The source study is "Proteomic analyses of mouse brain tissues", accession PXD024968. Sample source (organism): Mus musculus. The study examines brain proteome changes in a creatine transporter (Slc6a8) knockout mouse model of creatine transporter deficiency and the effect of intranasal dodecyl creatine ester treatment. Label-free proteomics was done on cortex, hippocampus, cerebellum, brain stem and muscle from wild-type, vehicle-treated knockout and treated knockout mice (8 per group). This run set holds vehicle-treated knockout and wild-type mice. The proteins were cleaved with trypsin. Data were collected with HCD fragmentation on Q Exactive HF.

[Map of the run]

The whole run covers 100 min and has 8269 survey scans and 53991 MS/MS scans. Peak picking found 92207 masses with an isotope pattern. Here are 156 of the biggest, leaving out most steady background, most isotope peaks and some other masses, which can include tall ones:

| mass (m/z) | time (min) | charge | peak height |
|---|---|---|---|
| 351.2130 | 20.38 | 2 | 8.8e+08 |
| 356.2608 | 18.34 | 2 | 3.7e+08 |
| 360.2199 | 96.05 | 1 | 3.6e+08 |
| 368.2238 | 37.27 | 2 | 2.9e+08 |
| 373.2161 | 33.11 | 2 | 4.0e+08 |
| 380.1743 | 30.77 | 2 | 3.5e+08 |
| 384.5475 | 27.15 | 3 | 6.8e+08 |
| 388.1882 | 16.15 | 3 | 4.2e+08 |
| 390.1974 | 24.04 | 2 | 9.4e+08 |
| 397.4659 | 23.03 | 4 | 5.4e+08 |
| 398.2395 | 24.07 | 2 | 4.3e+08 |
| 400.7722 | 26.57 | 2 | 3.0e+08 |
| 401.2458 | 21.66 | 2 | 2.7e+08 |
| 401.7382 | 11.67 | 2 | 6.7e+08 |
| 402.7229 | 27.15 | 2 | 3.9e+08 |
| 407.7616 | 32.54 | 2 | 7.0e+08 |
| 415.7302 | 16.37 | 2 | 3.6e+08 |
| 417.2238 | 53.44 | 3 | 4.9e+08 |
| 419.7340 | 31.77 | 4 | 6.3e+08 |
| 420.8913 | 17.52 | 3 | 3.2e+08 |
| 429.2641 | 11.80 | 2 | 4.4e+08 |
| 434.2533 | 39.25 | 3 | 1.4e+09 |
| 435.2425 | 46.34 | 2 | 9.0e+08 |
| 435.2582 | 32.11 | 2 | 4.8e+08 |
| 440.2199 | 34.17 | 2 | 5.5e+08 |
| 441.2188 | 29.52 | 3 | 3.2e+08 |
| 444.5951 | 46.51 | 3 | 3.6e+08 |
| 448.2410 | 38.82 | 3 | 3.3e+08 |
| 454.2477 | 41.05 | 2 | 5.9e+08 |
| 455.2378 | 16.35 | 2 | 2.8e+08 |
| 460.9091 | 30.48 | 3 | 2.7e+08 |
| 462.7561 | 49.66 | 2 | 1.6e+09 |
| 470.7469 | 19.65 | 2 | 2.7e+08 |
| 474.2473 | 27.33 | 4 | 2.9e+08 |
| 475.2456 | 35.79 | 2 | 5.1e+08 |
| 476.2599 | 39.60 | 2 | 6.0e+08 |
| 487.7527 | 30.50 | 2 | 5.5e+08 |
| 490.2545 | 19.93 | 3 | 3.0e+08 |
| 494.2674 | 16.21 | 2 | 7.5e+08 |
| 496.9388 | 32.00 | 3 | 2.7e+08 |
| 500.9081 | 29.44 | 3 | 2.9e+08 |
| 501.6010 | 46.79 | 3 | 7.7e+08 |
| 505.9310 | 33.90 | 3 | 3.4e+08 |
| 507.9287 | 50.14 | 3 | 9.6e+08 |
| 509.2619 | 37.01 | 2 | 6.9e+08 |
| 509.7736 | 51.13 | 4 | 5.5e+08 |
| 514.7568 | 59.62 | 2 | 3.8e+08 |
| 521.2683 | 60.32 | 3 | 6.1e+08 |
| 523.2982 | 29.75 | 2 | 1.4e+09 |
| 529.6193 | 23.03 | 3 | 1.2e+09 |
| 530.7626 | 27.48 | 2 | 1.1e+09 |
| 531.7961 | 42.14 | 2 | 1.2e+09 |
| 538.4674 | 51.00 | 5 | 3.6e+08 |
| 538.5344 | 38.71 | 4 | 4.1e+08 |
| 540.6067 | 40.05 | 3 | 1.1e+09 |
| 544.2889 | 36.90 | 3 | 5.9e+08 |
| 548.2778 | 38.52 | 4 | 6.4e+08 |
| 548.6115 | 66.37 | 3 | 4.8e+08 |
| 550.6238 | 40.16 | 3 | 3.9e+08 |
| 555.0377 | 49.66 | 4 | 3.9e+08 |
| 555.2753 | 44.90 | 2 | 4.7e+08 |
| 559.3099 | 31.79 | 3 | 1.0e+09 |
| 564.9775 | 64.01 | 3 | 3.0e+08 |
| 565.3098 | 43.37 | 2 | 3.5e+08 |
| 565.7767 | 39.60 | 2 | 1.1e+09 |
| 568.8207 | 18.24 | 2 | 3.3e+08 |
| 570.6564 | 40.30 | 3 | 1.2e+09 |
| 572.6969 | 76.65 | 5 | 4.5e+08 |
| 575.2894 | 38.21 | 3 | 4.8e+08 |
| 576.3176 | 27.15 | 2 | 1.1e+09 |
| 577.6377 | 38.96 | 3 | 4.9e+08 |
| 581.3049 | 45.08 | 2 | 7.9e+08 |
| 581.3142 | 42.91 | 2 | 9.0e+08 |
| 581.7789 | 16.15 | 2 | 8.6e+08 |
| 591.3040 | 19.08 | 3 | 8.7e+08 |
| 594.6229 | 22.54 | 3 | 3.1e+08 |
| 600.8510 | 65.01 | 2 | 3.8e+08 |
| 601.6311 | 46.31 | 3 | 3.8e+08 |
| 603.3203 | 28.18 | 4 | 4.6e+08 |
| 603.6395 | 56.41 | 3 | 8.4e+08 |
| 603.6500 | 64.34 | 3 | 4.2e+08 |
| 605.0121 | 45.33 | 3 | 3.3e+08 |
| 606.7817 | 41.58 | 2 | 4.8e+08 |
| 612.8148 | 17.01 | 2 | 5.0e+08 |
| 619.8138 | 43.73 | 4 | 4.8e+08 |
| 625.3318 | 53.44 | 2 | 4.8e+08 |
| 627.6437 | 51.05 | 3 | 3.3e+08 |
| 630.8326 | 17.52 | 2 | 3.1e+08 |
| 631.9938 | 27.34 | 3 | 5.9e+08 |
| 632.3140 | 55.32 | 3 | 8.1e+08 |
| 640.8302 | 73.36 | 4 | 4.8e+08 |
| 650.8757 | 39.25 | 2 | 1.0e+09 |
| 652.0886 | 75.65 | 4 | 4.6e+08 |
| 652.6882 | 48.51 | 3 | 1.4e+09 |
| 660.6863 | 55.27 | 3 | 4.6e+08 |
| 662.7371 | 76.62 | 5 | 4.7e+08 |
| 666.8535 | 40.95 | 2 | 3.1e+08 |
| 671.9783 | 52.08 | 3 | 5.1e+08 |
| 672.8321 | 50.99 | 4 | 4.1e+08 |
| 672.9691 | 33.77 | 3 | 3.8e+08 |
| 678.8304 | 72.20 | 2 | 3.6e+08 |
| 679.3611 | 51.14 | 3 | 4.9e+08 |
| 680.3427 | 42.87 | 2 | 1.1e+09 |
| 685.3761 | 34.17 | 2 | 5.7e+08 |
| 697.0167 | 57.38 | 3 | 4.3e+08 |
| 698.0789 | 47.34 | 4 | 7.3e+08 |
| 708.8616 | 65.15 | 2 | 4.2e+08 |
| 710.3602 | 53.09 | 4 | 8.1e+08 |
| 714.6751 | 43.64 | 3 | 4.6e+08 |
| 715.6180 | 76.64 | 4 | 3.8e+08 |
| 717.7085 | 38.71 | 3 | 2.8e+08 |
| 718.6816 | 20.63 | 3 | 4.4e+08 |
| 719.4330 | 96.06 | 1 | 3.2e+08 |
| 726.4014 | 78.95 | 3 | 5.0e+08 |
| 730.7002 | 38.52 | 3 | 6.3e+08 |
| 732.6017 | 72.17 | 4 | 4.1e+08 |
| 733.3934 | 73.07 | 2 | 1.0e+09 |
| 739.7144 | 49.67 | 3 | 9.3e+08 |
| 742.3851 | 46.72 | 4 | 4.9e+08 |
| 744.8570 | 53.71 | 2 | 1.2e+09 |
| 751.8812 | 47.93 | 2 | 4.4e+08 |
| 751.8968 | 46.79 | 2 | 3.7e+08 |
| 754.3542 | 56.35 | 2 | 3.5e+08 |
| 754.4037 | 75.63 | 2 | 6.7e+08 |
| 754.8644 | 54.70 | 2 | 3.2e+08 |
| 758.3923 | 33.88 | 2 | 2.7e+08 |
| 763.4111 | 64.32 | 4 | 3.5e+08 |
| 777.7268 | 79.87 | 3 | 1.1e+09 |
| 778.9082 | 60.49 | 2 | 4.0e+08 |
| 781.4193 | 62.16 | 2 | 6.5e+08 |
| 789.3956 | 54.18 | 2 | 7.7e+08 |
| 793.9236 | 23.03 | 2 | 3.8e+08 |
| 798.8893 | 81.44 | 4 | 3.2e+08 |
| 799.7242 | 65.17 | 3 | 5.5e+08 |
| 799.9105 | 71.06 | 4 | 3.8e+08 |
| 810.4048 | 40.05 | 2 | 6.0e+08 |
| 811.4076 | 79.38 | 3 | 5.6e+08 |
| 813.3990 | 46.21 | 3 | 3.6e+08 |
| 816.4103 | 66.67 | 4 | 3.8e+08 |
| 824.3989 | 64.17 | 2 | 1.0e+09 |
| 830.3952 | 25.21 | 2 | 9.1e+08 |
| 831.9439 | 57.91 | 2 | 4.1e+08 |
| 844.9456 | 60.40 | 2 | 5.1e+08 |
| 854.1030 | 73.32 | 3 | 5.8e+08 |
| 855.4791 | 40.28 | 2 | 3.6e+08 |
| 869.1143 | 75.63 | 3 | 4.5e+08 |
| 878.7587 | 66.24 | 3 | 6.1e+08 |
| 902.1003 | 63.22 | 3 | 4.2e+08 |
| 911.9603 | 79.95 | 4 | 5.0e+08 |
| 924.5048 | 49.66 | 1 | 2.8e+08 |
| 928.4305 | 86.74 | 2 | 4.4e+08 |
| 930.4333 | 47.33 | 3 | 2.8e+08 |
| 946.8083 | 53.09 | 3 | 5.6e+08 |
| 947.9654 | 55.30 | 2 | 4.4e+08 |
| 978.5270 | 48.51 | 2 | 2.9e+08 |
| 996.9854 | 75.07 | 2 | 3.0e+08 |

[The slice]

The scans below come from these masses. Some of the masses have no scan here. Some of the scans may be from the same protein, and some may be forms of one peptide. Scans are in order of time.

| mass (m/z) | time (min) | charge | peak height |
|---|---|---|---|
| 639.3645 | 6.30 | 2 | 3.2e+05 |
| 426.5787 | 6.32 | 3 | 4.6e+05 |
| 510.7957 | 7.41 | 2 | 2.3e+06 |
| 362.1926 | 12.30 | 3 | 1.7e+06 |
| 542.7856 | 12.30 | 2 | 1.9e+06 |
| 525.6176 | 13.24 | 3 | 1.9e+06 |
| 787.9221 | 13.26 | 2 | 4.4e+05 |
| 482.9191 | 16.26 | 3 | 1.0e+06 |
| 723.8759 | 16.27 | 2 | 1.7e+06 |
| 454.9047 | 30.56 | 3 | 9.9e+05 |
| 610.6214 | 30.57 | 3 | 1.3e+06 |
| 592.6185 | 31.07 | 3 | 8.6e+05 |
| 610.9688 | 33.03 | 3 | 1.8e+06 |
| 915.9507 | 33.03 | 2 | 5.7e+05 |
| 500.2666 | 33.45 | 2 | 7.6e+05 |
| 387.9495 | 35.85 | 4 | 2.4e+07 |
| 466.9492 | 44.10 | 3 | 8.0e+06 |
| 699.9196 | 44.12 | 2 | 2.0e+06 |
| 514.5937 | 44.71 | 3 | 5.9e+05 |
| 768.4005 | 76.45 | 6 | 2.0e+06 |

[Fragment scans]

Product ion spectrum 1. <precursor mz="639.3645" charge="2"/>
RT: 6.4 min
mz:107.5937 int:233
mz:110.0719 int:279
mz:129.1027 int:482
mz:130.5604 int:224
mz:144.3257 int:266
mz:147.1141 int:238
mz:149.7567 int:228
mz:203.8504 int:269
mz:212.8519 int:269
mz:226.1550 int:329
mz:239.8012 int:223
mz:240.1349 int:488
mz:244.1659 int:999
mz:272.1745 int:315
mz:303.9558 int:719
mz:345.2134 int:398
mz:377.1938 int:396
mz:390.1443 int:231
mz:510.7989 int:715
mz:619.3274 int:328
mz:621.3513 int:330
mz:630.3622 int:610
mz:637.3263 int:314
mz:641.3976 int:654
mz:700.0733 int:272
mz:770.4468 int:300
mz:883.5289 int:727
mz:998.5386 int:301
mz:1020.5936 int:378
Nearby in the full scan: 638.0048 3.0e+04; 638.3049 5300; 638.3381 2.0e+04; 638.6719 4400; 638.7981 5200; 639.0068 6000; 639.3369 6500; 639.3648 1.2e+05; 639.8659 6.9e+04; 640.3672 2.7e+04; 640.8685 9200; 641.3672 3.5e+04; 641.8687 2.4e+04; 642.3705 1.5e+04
Peptide: EKHIEPAKTPK (confidence 0.99)
Fragment annotation:
110.07,imm. H
129.10,y(1)-H2O+
147.11,y(1)+
226.16,y(2)-H2O+
240.13,b(2)-H2O+
244.17,y(2)+
345.21,y(3)+
377.19,b(3)-H2O+
510.80,y(9)++
619.33,b(5)-H2O+
630.36,parent-H2O++
637.33,b(5)+
641.40,y(6)+
770.45,y(7)+
883.53,y(8)+
1020.59,y(9)+

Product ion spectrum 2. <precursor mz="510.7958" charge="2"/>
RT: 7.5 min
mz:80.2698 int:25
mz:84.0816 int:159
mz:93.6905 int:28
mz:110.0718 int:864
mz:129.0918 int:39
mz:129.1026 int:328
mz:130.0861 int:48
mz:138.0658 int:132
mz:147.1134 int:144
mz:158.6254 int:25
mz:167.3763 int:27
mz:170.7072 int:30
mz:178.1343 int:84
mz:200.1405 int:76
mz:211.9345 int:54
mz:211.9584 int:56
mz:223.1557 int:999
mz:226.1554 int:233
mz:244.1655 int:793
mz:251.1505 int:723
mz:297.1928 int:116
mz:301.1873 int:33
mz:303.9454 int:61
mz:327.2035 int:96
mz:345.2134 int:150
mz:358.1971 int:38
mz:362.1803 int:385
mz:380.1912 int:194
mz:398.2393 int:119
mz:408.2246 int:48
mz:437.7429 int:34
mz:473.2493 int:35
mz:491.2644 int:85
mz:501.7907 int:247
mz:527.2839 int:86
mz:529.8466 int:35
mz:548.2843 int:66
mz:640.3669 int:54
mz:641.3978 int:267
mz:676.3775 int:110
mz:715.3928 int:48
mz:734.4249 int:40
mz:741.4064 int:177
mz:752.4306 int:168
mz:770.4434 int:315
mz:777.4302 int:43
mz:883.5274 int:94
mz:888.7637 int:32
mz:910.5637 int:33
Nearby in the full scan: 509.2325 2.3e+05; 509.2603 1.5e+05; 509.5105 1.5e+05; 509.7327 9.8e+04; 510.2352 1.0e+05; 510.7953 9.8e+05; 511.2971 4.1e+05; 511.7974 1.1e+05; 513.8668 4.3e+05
Compared with scan 1, the neutral mass is about 257.14 Da lighter. Shared peaks include scan 1's y(1)+, y(2)+, y(3)+, y(6)+, y(7)+ and y(8)+. Moved by the same mass: scan 1's b(5)+ to 380.19 (b(3)+ here).
Peptide: HIEPAKTPK (confidence 0.99)
Fragment annotation:
84.08,imm. K-NH3
110.07,imm. H
129.10,y(1)-H2O+
130.09,y(1)-NH3+
147.11,y(1)+
200.14,internal AK
223.16,a(2)+
226.16,y(2)-H2O+
244.17,y(2)+
251.15,b(2)+
297.19,internal PAK
301.19,internal AKT
327.20,y(3)-H2O+
345.21,y(3)+
362.18,b(3)-H2O+
380.19,b(3)+
398.24,internal PAKT
437.74,b(8)++
501.79,parent-H2O++
548.28,b(5)+
641.40,y(6)+
676.38,b(6)+
752.43,y(7)-H2O+
770.44,y(7)+
777.43,b(7)+
883.53,y(8)+

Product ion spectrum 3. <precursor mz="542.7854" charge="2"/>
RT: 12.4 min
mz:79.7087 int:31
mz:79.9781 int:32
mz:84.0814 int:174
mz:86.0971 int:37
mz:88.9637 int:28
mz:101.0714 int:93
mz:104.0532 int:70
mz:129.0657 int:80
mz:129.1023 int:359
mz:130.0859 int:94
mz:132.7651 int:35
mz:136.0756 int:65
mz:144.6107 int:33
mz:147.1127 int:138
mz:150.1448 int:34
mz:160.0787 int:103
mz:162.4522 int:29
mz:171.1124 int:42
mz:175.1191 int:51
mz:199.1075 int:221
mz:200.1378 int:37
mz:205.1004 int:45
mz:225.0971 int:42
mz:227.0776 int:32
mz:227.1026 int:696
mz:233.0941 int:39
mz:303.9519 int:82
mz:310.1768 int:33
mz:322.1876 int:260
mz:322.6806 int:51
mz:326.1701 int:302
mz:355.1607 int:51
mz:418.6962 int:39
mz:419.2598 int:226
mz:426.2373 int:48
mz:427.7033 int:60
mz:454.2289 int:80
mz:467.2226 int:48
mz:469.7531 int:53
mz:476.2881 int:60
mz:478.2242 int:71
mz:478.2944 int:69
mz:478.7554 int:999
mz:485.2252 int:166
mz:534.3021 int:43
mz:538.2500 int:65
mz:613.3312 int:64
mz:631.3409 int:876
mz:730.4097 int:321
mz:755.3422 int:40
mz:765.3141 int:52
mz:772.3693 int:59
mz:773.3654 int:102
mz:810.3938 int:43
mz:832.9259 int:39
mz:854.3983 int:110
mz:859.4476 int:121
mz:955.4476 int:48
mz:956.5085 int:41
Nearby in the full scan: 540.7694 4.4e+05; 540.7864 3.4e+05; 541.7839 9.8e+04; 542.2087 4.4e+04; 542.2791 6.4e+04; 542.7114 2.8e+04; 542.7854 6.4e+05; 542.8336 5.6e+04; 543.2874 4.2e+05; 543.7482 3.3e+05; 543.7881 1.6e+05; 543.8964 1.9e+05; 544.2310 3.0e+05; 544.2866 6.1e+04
Peptide: GAPEVPDSGKK (confidence 0.99)
Fragment annotation:
84.08,imm. K-NH3
101.07,a(2)+
129.07,b(2)+
129.10,y(1)-H2O+
130.09,y(1)-NH3+
147.11,y(1)+
199.11,internal PE-CO
227.10,internal PE
326.17,internal PEV
355.16,b(4)+
419.26,y(4)+
426.24,a(5)+
454.23,b(5)+
469.75,y(9)-H2O++
478.76,y(9)++
538.25,internal PEVPD
613.33,y(6)-H2O+
631.34,y(6)+
730.41,y(7)+
859.45,y(8)+
956.51,y(9)+

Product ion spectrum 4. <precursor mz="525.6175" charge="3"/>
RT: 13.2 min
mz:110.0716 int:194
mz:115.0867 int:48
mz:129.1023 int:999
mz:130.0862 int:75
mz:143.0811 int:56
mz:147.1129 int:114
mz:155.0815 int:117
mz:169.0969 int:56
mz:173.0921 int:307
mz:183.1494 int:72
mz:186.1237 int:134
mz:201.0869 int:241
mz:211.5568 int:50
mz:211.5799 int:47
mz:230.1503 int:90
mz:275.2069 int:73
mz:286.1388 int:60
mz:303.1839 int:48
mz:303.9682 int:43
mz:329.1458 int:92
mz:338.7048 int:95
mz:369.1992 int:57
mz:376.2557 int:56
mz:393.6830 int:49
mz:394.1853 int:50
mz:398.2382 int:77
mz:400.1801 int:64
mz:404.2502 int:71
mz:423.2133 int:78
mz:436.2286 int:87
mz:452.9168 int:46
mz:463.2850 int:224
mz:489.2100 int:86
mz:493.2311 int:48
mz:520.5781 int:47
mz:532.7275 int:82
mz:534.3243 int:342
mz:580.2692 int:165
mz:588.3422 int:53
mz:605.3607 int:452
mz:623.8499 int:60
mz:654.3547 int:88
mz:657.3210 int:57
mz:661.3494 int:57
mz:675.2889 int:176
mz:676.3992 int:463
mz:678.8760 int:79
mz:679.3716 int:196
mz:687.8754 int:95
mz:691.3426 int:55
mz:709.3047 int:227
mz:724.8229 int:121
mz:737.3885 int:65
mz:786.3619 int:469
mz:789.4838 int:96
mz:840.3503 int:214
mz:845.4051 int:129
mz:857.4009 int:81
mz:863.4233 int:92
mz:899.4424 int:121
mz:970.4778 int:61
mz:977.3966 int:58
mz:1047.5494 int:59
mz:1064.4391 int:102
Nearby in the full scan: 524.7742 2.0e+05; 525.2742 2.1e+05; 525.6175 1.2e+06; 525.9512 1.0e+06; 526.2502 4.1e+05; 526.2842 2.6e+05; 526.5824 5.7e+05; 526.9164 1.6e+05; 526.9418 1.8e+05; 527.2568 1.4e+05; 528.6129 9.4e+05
Peptide: AEQAKEEIAAASTKK (confidence 0.99)
Fragment annotation:
115.09,internal AA-CO
129.10,y(1)-H2O+
130.09,y(1)-NH3+
143.08,internal AA
147.11,y(1)+
173.09,a(2)+
201.09,b(2)+
230.15,internal TK
275.21,y(2)+
303.18,y(6)++
329.15,b(3)+
338.70,y(7)++
376.26,y(3)+
393.68,b(7)++
394.19,b(7)++ 13C
400.18,b(4)+
463.29,y(4)+
534.32,y(5)+
588.34,y(11)++
605.36,y(6)+
623.85,y(12)++
657.32,b(6)+
676.40,y(7)+
678.88,y(13)-H2O++
679.37,y(13)-NH3++
687.88,y(13)++
786.36,b(7)+
789.48,y(8)+
899.44,b(8)+
970.48,b(9)+
1047.55,y(10)+
Probably co-isolated: KVDAVSHMESSGSSR/3 at m/z 526.25, with y(6)+ 580.27, b(7)+ 737.39, y(8)+ 840.35, y(10)+ 1064.44

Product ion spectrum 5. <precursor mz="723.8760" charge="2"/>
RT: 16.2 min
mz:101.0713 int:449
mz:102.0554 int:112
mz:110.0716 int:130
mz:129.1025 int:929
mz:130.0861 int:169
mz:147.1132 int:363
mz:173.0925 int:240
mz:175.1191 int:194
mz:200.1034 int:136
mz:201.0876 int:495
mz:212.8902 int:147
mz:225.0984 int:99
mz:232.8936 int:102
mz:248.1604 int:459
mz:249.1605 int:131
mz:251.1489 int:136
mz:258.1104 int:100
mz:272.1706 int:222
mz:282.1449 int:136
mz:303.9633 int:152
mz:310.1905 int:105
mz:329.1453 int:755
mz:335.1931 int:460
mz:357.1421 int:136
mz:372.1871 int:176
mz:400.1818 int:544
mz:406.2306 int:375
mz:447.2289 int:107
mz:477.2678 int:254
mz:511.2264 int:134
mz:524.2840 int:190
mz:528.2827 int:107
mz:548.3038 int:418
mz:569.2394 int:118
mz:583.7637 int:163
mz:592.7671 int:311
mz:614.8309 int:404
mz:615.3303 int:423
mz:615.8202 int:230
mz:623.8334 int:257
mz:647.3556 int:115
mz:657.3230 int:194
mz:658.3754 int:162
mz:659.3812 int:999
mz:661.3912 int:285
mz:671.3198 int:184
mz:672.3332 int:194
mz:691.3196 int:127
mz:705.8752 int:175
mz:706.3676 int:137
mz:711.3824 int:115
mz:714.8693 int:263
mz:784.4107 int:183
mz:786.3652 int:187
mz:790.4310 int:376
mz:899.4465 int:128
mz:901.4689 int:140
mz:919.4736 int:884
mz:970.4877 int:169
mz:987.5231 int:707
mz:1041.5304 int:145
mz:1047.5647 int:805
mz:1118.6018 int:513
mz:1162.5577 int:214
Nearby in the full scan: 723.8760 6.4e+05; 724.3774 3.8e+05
Compared with scan 4, this peptide measures about 128.09 Da lighter. Recurring here: scan 4's b(2)+, b(3)+, b(4)+, b(6)+, b(7)+, b(8)+, b(9)+ and y(1)+. Moved by the same mass: that scan's y(3)+ to 248.16 (y(2)+ here), y(4)+ to 335.19 (y(3)+ here), y(5)+ to 406.23 (y(4)+ here), y(6)+ to 477.27 (y(5)+ here), y(7)+ to 548.30 (y(6)+ here).
Peptide: AEQAKEEIAAASTK (confidence 0.99)
Fragment annotation:
101.07,imm. Q
102.06,imm. E
129.10,y(1)-H2O+
130.09,y(1)-NH3+
147.11,y(1)+
173.09,a(2)+
200.10,internal QA
201.09,b(2)+
248.16,y(2)+
258.11,internal EQ
329.15,b(3)+
335.19,y(3)+
372.19,a(4)+
400.18,b(4)+
406.23,y(4)+
477.27,y(5)+
524.28,y(10)++
528.28,b(5)+
548.30,y(6)+
614.83,y(12)-H2O++
615.33,y(12)-NH3++
623.83,y(12)++
657.32,b(6)+
661.39,y(7)+
714.87,parent-H2O++
786.37,b(7)+
790.43,y(8)+
899.45,b(8)+
901.47,y(9)-H2O+
919.47,y(9)+
970.49,b(9)+
1041.53,b(10)+
1047.56,y(10)+
1118.60,y(11)+

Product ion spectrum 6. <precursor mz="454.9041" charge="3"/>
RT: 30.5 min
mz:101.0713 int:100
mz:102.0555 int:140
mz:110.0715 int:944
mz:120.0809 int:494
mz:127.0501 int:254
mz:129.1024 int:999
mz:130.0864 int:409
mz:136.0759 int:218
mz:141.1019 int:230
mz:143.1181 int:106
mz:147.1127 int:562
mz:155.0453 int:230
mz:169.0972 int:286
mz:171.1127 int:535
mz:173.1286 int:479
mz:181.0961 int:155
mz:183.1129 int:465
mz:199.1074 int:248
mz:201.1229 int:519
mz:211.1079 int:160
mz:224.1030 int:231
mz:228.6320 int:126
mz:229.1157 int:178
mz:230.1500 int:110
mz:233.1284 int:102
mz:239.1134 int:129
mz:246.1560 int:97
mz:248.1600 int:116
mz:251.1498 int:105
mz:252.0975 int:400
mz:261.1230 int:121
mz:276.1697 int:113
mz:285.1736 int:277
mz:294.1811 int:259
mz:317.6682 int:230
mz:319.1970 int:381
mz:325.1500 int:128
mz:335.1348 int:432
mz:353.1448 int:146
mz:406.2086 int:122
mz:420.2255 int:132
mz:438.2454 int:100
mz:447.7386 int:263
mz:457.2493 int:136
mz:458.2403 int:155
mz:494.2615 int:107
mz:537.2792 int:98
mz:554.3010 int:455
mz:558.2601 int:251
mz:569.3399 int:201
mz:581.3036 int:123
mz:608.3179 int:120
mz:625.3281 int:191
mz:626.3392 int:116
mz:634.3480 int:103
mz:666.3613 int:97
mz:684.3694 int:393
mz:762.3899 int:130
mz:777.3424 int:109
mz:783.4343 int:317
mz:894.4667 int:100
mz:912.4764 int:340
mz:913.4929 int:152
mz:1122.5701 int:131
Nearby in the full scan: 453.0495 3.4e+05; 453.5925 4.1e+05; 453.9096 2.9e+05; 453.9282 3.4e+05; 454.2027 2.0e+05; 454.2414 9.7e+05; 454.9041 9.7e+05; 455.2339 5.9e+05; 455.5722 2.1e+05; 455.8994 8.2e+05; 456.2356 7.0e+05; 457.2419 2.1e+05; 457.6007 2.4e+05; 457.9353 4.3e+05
Peptide: LTKEFSVYM(+15.99)TK (confidence 0.90)
Fragment annotation:
102.06,imm. E
120.08,imm. F
129.10,y(1)-H2O+
130.09,y(1)-NH3+
136.08,imm. Y
147.11,y(1)+
230.15,y(2)-H2O+
248.16,y(2)+
494.26,y(4)-CH4SO+
558.26,y(4)+

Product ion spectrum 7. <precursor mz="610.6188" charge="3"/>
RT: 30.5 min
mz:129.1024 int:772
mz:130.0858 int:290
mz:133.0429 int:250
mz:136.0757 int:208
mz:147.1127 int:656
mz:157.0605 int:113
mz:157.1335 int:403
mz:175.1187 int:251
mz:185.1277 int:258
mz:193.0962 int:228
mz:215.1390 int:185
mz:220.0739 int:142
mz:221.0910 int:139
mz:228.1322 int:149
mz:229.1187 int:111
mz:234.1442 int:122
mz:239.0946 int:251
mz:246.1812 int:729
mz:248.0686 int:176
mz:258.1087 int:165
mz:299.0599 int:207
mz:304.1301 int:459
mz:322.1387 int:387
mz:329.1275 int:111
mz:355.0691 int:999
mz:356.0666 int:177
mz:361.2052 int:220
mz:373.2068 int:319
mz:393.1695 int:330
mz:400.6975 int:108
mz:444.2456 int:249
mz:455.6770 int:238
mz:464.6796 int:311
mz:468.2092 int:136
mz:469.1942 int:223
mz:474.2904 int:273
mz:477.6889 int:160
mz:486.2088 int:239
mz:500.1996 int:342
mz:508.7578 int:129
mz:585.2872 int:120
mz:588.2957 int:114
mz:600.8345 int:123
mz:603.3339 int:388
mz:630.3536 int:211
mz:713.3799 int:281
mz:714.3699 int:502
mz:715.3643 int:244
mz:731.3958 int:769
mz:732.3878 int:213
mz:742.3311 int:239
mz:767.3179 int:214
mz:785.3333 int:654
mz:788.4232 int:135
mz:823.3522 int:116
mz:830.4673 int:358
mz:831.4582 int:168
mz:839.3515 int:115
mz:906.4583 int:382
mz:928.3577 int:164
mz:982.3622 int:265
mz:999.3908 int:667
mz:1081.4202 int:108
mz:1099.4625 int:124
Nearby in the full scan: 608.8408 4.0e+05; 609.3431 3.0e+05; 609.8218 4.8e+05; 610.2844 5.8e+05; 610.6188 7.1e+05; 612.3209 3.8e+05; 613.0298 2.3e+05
Peptide: C(+57.02)SVQHDSNAVQELDVK selected as M+1 (confidence 0.90)
Fragment annotation:
129.10,y(1)-H2O+
130.09,y(1)-NH3+
133.04,a(1)+
147.11,y(1)+
220.07,a(2)+
228.13,internal VQ
229.12,internal LD
246.18,y(2)+
248.07,b(2)+
258.11,internal QE
329.13,b(3)-H2O+
361.21,y(3)+
455.68,b(8)-H2O++
464.68,b(8)++
474.29,y(4)+
500.20,b(9)++
603.33,y(5)+
713.38,y(6)-H2O+
714.37,y(6)-NH3+
731.40,y(6)+
830.47,y(7)+
928.36,b(8)+
982.36,b(9)-NH3+
999.39,b(9)+
1081.42,b(10)-NH3+

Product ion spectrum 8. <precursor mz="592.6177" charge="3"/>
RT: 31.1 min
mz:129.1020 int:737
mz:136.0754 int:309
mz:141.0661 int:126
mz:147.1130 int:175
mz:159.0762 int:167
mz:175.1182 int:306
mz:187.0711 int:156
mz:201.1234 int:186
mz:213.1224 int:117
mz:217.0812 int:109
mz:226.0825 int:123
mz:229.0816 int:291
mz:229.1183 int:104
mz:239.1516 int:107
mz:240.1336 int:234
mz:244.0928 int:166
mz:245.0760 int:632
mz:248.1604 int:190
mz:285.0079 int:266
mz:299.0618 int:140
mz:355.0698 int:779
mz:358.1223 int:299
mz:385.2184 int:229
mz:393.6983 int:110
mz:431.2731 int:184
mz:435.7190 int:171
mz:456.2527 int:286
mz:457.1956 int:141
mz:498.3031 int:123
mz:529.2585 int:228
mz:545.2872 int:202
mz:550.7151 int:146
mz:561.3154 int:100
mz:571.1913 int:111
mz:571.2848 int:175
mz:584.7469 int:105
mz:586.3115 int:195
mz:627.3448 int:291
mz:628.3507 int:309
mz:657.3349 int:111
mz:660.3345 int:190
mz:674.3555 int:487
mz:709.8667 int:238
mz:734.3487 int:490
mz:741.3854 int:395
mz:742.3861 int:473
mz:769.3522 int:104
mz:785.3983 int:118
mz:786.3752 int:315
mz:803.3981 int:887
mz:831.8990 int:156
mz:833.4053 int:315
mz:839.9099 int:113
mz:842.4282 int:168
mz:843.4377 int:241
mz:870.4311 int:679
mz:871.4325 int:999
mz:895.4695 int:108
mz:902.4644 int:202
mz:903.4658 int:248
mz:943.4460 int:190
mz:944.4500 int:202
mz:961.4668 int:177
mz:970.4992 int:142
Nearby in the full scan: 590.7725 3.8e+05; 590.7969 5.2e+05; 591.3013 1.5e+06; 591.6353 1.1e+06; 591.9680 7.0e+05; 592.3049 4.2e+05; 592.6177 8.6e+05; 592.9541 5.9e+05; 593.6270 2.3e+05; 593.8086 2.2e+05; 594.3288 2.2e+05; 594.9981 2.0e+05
Peptide: (+42.01)-ADEVTEKQVYDAHTK (confidence 0.99)
Fragment annotation:
129.10,y(1)-H2O+
136.08,imm. Y
147.11,y(1)+
229.08,b(2)+
248.16,y(2)+
358.12,b(3)+
385.22,y(3)+
456.25,y(4)+
457.20,b(4)+
545.29,y(9)++
571.28,y(5)+
660.33,y(11)++
709.87,y(12)++
734.35,y(6)+
831.90,y(14)++
833.41,y(7)+
943.45,b(8)+
944.45,y(8)-NH3+
961.47,y(8)+
Probably co-isolated: VRELENEVENEQKR/3 at m/z 591.30, with y(1)+ 175.12, y(3)+ 431.27, b(4)+ 498.30, b(5)+ 627.34, y(5)+ 674.36, b(6)+ 741.39, y(6)+ 803.40, b(7)+ 870.43, y(7)+ 902.46

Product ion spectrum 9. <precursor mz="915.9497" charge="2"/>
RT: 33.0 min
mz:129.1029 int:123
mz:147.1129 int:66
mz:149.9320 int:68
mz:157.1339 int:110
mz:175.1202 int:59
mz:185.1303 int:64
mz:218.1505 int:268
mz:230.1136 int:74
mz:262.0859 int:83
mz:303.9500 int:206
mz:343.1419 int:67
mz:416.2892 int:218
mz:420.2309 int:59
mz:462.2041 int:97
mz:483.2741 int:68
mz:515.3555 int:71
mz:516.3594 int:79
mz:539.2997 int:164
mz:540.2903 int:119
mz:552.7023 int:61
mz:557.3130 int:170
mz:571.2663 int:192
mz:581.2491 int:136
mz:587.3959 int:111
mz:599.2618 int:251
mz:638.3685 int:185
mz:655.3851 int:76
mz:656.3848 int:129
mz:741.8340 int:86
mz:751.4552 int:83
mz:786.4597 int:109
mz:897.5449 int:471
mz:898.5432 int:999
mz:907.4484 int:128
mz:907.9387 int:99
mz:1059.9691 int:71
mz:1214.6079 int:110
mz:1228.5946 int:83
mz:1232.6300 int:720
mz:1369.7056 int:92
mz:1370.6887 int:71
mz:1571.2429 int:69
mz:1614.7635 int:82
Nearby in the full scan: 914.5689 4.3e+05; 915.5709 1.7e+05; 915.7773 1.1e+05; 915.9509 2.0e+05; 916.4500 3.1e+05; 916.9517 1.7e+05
Peptide: C(+57.02)TVTHPESDTLTGTIAK (confidence 0.90)
Fragment annotation:
129.10,y(1)-H2O+
147.11,y(1)+
218.15,y(2)+
262.09,b(2)+
343.14,b(3)-H2O+
462.20,b(4)+
571.27,a(5)+
581.25,b(5)-H2O+
599.26,b(5)+
741.83,b(14)-H2O++
1232.63,y(12)+
1369.71,y(13)+

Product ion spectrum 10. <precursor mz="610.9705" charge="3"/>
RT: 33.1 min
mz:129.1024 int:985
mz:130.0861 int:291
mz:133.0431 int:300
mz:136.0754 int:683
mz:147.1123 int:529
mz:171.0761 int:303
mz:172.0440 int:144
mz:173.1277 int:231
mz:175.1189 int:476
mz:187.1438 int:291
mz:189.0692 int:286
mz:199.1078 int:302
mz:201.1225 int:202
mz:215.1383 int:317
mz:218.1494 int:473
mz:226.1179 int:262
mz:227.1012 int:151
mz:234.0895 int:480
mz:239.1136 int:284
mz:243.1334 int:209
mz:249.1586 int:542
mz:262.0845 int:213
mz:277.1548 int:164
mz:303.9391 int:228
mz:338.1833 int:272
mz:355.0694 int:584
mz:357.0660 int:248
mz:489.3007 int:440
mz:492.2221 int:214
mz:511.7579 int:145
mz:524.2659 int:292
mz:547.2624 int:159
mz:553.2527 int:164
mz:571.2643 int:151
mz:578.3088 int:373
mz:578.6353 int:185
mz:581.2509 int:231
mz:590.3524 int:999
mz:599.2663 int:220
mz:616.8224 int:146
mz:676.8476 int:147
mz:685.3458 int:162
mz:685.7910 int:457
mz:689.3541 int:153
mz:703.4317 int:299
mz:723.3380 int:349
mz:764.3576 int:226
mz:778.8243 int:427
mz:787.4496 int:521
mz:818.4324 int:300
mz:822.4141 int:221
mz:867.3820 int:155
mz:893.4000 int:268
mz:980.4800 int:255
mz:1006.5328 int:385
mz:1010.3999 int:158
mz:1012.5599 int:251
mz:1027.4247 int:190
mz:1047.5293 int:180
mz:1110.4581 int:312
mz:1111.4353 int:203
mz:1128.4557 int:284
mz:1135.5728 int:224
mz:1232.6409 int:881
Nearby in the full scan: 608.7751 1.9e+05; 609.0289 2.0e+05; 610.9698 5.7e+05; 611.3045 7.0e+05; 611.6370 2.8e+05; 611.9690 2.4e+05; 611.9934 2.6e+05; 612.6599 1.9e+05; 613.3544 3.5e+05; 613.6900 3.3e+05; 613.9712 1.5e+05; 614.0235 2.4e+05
The same neutral mass as scan 9, at another charge and at about the same time. The peaks in common include scan 9's b(2)+, b(5)+, y(1)+, y(2)+ and y(12)+.
Peptide: C(+57.02)TVTHPESDTLTGTIAK (confidence 0.99)
Fragment annotation:
129.10,y(1)-H2O+
130.09,y(1)-NH3+
133.04,a(1)+
147.11,y(1)+
201.12,y(2)-NH3+
218.15,y(2)+
234.09,a(2)+
262.08,b(2)+
338.18,internal VTH
489.30,y(5)+
571.26,a(5)+
581.25,b(5)-H2O+
590.35,y(6)+
599.27,b(5)+
616.82,y(12)++
676.85,y(13)-NH3++
685.35,y(13)++
703.43,y(7)+
787.45,y(8)-NH3+
1006.53,y(10)+
1027.42,b(9)+
1110.46,b(10)-H2O+
1128.46,b(10)+
1135.57,y(11)+
1232.64,y(12)+

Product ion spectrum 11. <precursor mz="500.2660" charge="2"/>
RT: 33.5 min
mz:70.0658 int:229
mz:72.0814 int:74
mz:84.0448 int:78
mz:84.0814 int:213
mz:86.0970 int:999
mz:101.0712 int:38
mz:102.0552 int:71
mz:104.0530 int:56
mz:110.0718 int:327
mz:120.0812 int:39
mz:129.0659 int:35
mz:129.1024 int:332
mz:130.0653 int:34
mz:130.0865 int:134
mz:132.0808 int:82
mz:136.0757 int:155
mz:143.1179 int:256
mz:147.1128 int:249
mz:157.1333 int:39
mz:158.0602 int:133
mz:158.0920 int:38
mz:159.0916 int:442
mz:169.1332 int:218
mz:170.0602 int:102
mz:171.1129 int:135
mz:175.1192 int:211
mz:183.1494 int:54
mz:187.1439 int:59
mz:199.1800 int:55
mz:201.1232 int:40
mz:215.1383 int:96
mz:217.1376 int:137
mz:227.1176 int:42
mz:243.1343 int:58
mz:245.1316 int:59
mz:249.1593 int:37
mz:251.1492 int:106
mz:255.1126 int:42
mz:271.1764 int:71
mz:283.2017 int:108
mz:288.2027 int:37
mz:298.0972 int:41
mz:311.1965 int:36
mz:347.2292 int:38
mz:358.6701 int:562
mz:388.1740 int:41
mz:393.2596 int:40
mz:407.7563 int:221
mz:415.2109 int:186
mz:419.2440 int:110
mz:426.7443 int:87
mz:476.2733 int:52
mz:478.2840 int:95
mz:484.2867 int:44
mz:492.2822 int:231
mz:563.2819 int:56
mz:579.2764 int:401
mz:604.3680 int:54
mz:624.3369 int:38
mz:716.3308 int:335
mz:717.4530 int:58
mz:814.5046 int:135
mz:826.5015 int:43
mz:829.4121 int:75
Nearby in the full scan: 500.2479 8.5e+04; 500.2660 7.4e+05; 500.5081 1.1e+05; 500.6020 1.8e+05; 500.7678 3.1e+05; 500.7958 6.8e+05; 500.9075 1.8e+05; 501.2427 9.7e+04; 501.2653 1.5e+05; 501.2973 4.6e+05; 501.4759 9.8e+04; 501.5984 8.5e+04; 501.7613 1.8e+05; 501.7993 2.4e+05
Peptide: GLLHC(+57.02)MIR (confidence 0.99)
Fragment annotation:
86.10,imm. L/I
104.05,imm. M
110.07,imm. H
143.12,a(2)+
158.09,y(1)-NH3+
171.11,b(2)+
175.12,y(1)+
217.14,internal MI-CO
245.13,internal MI
251.15,internal LH
271.18,y(2)-NH3+
288.20,y(2)+
298.10,internal HC(+57.02)
358.67,y(5)++
415.21,y(6)++
419.24,y(3)+
563.28,b(5)-H2O+
579.28,y(4)+
716.33,y(5)+
829.41,y(6)+
Probably co-isolated: WPIKESLK/2 at m/z 500.79, with y(1)+ 147.11, y(3)+ 347.23, y(4)+ 476.27, y(5)+ 604.37, y(6)+ 717.45, y(7)+ 814.50

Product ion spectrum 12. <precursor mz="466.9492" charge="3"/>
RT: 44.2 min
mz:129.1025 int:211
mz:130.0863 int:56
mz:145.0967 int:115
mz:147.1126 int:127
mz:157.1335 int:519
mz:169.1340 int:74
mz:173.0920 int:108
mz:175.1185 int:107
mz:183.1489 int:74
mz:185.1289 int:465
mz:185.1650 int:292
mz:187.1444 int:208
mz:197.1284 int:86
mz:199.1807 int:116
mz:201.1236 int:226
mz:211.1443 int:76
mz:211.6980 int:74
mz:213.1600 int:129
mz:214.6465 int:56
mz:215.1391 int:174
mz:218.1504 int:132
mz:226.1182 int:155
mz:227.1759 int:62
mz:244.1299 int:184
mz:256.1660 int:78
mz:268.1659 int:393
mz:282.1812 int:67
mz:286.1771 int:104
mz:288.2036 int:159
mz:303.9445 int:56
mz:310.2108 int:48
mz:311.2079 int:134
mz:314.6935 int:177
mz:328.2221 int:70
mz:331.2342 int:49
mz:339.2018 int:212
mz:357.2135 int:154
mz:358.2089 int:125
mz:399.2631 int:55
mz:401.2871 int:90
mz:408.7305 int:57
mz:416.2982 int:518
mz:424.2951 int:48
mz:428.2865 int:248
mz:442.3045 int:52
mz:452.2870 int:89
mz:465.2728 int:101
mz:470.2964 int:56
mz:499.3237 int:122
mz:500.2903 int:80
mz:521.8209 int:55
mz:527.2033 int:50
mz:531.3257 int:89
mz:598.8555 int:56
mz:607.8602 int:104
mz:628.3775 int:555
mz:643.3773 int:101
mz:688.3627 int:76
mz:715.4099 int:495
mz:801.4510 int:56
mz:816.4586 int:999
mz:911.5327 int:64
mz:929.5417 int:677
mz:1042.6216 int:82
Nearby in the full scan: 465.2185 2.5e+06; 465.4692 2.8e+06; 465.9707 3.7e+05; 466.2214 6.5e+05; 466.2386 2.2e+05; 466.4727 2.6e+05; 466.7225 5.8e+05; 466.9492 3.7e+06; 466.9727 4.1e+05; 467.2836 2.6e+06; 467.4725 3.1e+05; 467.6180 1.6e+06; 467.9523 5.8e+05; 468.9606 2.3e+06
Peptide: IAATILTSPDLRK (confidence 0.99)
Fragment annotation:
129.10,y(1)-H2O+
130.09,y(1)-NH3+
145.10,internal AT-CO
147.11,y(1)+
157.13,a(2)+
173.09,internal AT
185.13,b(2)+
187.14,internal TI-CO
197.13,internal TI-H2O
199.18,internal IL-CO
215.14,internal TI
226.12,internal AAT-H2O
227.18,internal IL
244.13,internal AAT
256.17,b(3)+
268.17,internal ATI-H2O
286.18,internal ATI
310.21,internal TIL-H2O
314.69,y(5)++
328.22,internal TIL
339.20,b(4)-H2O+
357.21,b(4)+
358.21,y(6)++
399.26,internal ATIL
408.73,y(7)++
416.30,y(3)+
442.30,a(5)+
452.29,b(5)-H2O+
465.27,y(8)++
470.30,b(5)+
521.82,y(9)++
531.33,y(4)+
598.86,y(11)-H2O++
607.86,y(11)++
628.38,y(5)+
643.38,y(12)++
715.41,y(6)+
816.46,y(7)+
911.53,y(8)-H2O+
929.54,y(8)+
1042.62,y(9)+

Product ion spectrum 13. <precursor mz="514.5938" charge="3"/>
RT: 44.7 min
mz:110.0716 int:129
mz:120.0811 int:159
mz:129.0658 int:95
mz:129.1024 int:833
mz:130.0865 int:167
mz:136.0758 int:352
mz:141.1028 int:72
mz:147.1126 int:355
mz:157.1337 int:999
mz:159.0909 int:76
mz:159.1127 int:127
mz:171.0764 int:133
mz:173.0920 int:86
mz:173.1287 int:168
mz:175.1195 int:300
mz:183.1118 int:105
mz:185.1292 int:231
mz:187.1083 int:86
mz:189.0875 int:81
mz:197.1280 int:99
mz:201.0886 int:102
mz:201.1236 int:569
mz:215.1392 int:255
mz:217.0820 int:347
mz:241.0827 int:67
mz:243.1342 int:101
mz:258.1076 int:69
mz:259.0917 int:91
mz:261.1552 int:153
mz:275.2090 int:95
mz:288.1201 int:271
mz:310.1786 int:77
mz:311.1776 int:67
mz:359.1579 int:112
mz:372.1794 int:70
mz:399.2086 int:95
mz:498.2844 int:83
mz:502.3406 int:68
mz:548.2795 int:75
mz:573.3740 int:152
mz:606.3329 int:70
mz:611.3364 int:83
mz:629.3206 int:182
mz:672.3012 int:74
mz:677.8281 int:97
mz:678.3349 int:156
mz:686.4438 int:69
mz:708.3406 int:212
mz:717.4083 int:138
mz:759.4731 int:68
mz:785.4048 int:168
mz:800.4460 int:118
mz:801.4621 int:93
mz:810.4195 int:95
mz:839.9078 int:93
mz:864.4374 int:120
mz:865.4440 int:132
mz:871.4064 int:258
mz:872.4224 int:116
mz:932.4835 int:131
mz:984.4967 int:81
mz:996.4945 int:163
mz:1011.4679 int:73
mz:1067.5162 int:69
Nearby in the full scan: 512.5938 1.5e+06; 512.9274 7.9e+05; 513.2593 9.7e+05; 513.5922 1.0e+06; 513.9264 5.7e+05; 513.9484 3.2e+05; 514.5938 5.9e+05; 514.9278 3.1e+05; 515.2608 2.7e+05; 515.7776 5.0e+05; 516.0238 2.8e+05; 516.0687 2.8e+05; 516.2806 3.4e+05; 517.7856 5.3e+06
Peptide: VSLEEIYSGC(+57.02)TKR (confidence 0.85); alternatively LAQSNGWGVMVSHR (confidence 0.10)
The fragments do not clearly separate these candidates.
Fragment annotation (top candidate):
136.08,imm. Y
159.11,a(2)+
175.12,y(1)+
187.11,b(2)+
678.33,y(11)++
708.34,y(6)+
871.41,y(7)+
984.50,y(8)+

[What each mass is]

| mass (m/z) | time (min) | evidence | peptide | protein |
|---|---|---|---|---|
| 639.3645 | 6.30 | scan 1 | EKHIEPAKTPK | Trdn |
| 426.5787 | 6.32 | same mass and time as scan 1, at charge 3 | EKHIEPAKTPK | Trdn |
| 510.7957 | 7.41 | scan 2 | HIEPAKTPK | Trdn |
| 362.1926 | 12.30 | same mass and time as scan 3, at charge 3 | GAPEVPDSGKK | Trdn |
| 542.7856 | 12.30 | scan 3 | GAPEVPDSGKK | Trdn |
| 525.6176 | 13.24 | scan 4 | AEQAKEEIAAASTKK | Trdn |
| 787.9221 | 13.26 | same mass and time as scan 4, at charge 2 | AEQAKEEIAAASTKK | Trdn |
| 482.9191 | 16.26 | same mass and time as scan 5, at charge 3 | AEQAKEEIAAASTK | Trdn |
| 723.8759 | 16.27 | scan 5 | AEQAKEEIAAASTK | Trdn |
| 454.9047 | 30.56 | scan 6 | LTKEFSVYM(+15.99)TK | Got2 |
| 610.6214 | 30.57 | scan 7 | C(+57.02)SVQHDSNAVQELDVK selected as M+1 | Ig-like domain-containing protein (Q9DCD9) |
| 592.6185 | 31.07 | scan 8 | (+42.01)-ADEVTEKQVYDAHTK | Cav1 |
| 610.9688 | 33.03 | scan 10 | C(+57.02)TVTHPESDTLTGTIAK | Ig-like domain-containing protein (Q9DCD9) |
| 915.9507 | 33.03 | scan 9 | C(+57.02)TVTHPESDTLTGTIAK | Ig-like domain-containing protein (Q9DCD9) |
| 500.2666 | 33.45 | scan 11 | GLLHC(+57.02)MIR | Phka1 |
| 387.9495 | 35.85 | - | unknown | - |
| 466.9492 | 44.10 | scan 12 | IAATILTSPDLRK | Got2 |
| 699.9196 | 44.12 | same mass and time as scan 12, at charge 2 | IAATILTSPDLRK | Got2 |
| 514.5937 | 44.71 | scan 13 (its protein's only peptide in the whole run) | VSLEEIYSGC(+57.02)TKR | Dnajb4 (rests on one peptide) |
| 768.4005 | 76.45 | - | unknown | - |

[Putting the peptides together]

- Scans 1, 2, 3, 4 and 5: 5 peptides of Triadin (Trdn, E9Q9K5). These scans cover residues 395-405, 420-434 and 552-562 of its 693 residues.
- Scans 6 and 12: 2 peptides of Aspartate aminotransferase, mitochondrial (Got2, P05202). These scans cover residues 326-338 and 394-404 of its 430 residues.
- Scans 7, 9 and 10: 2 peptides of Ig-like domain-containing protein (Q9DCD9). These scans cover residues 166-181 and 277-293 of its 426 residues.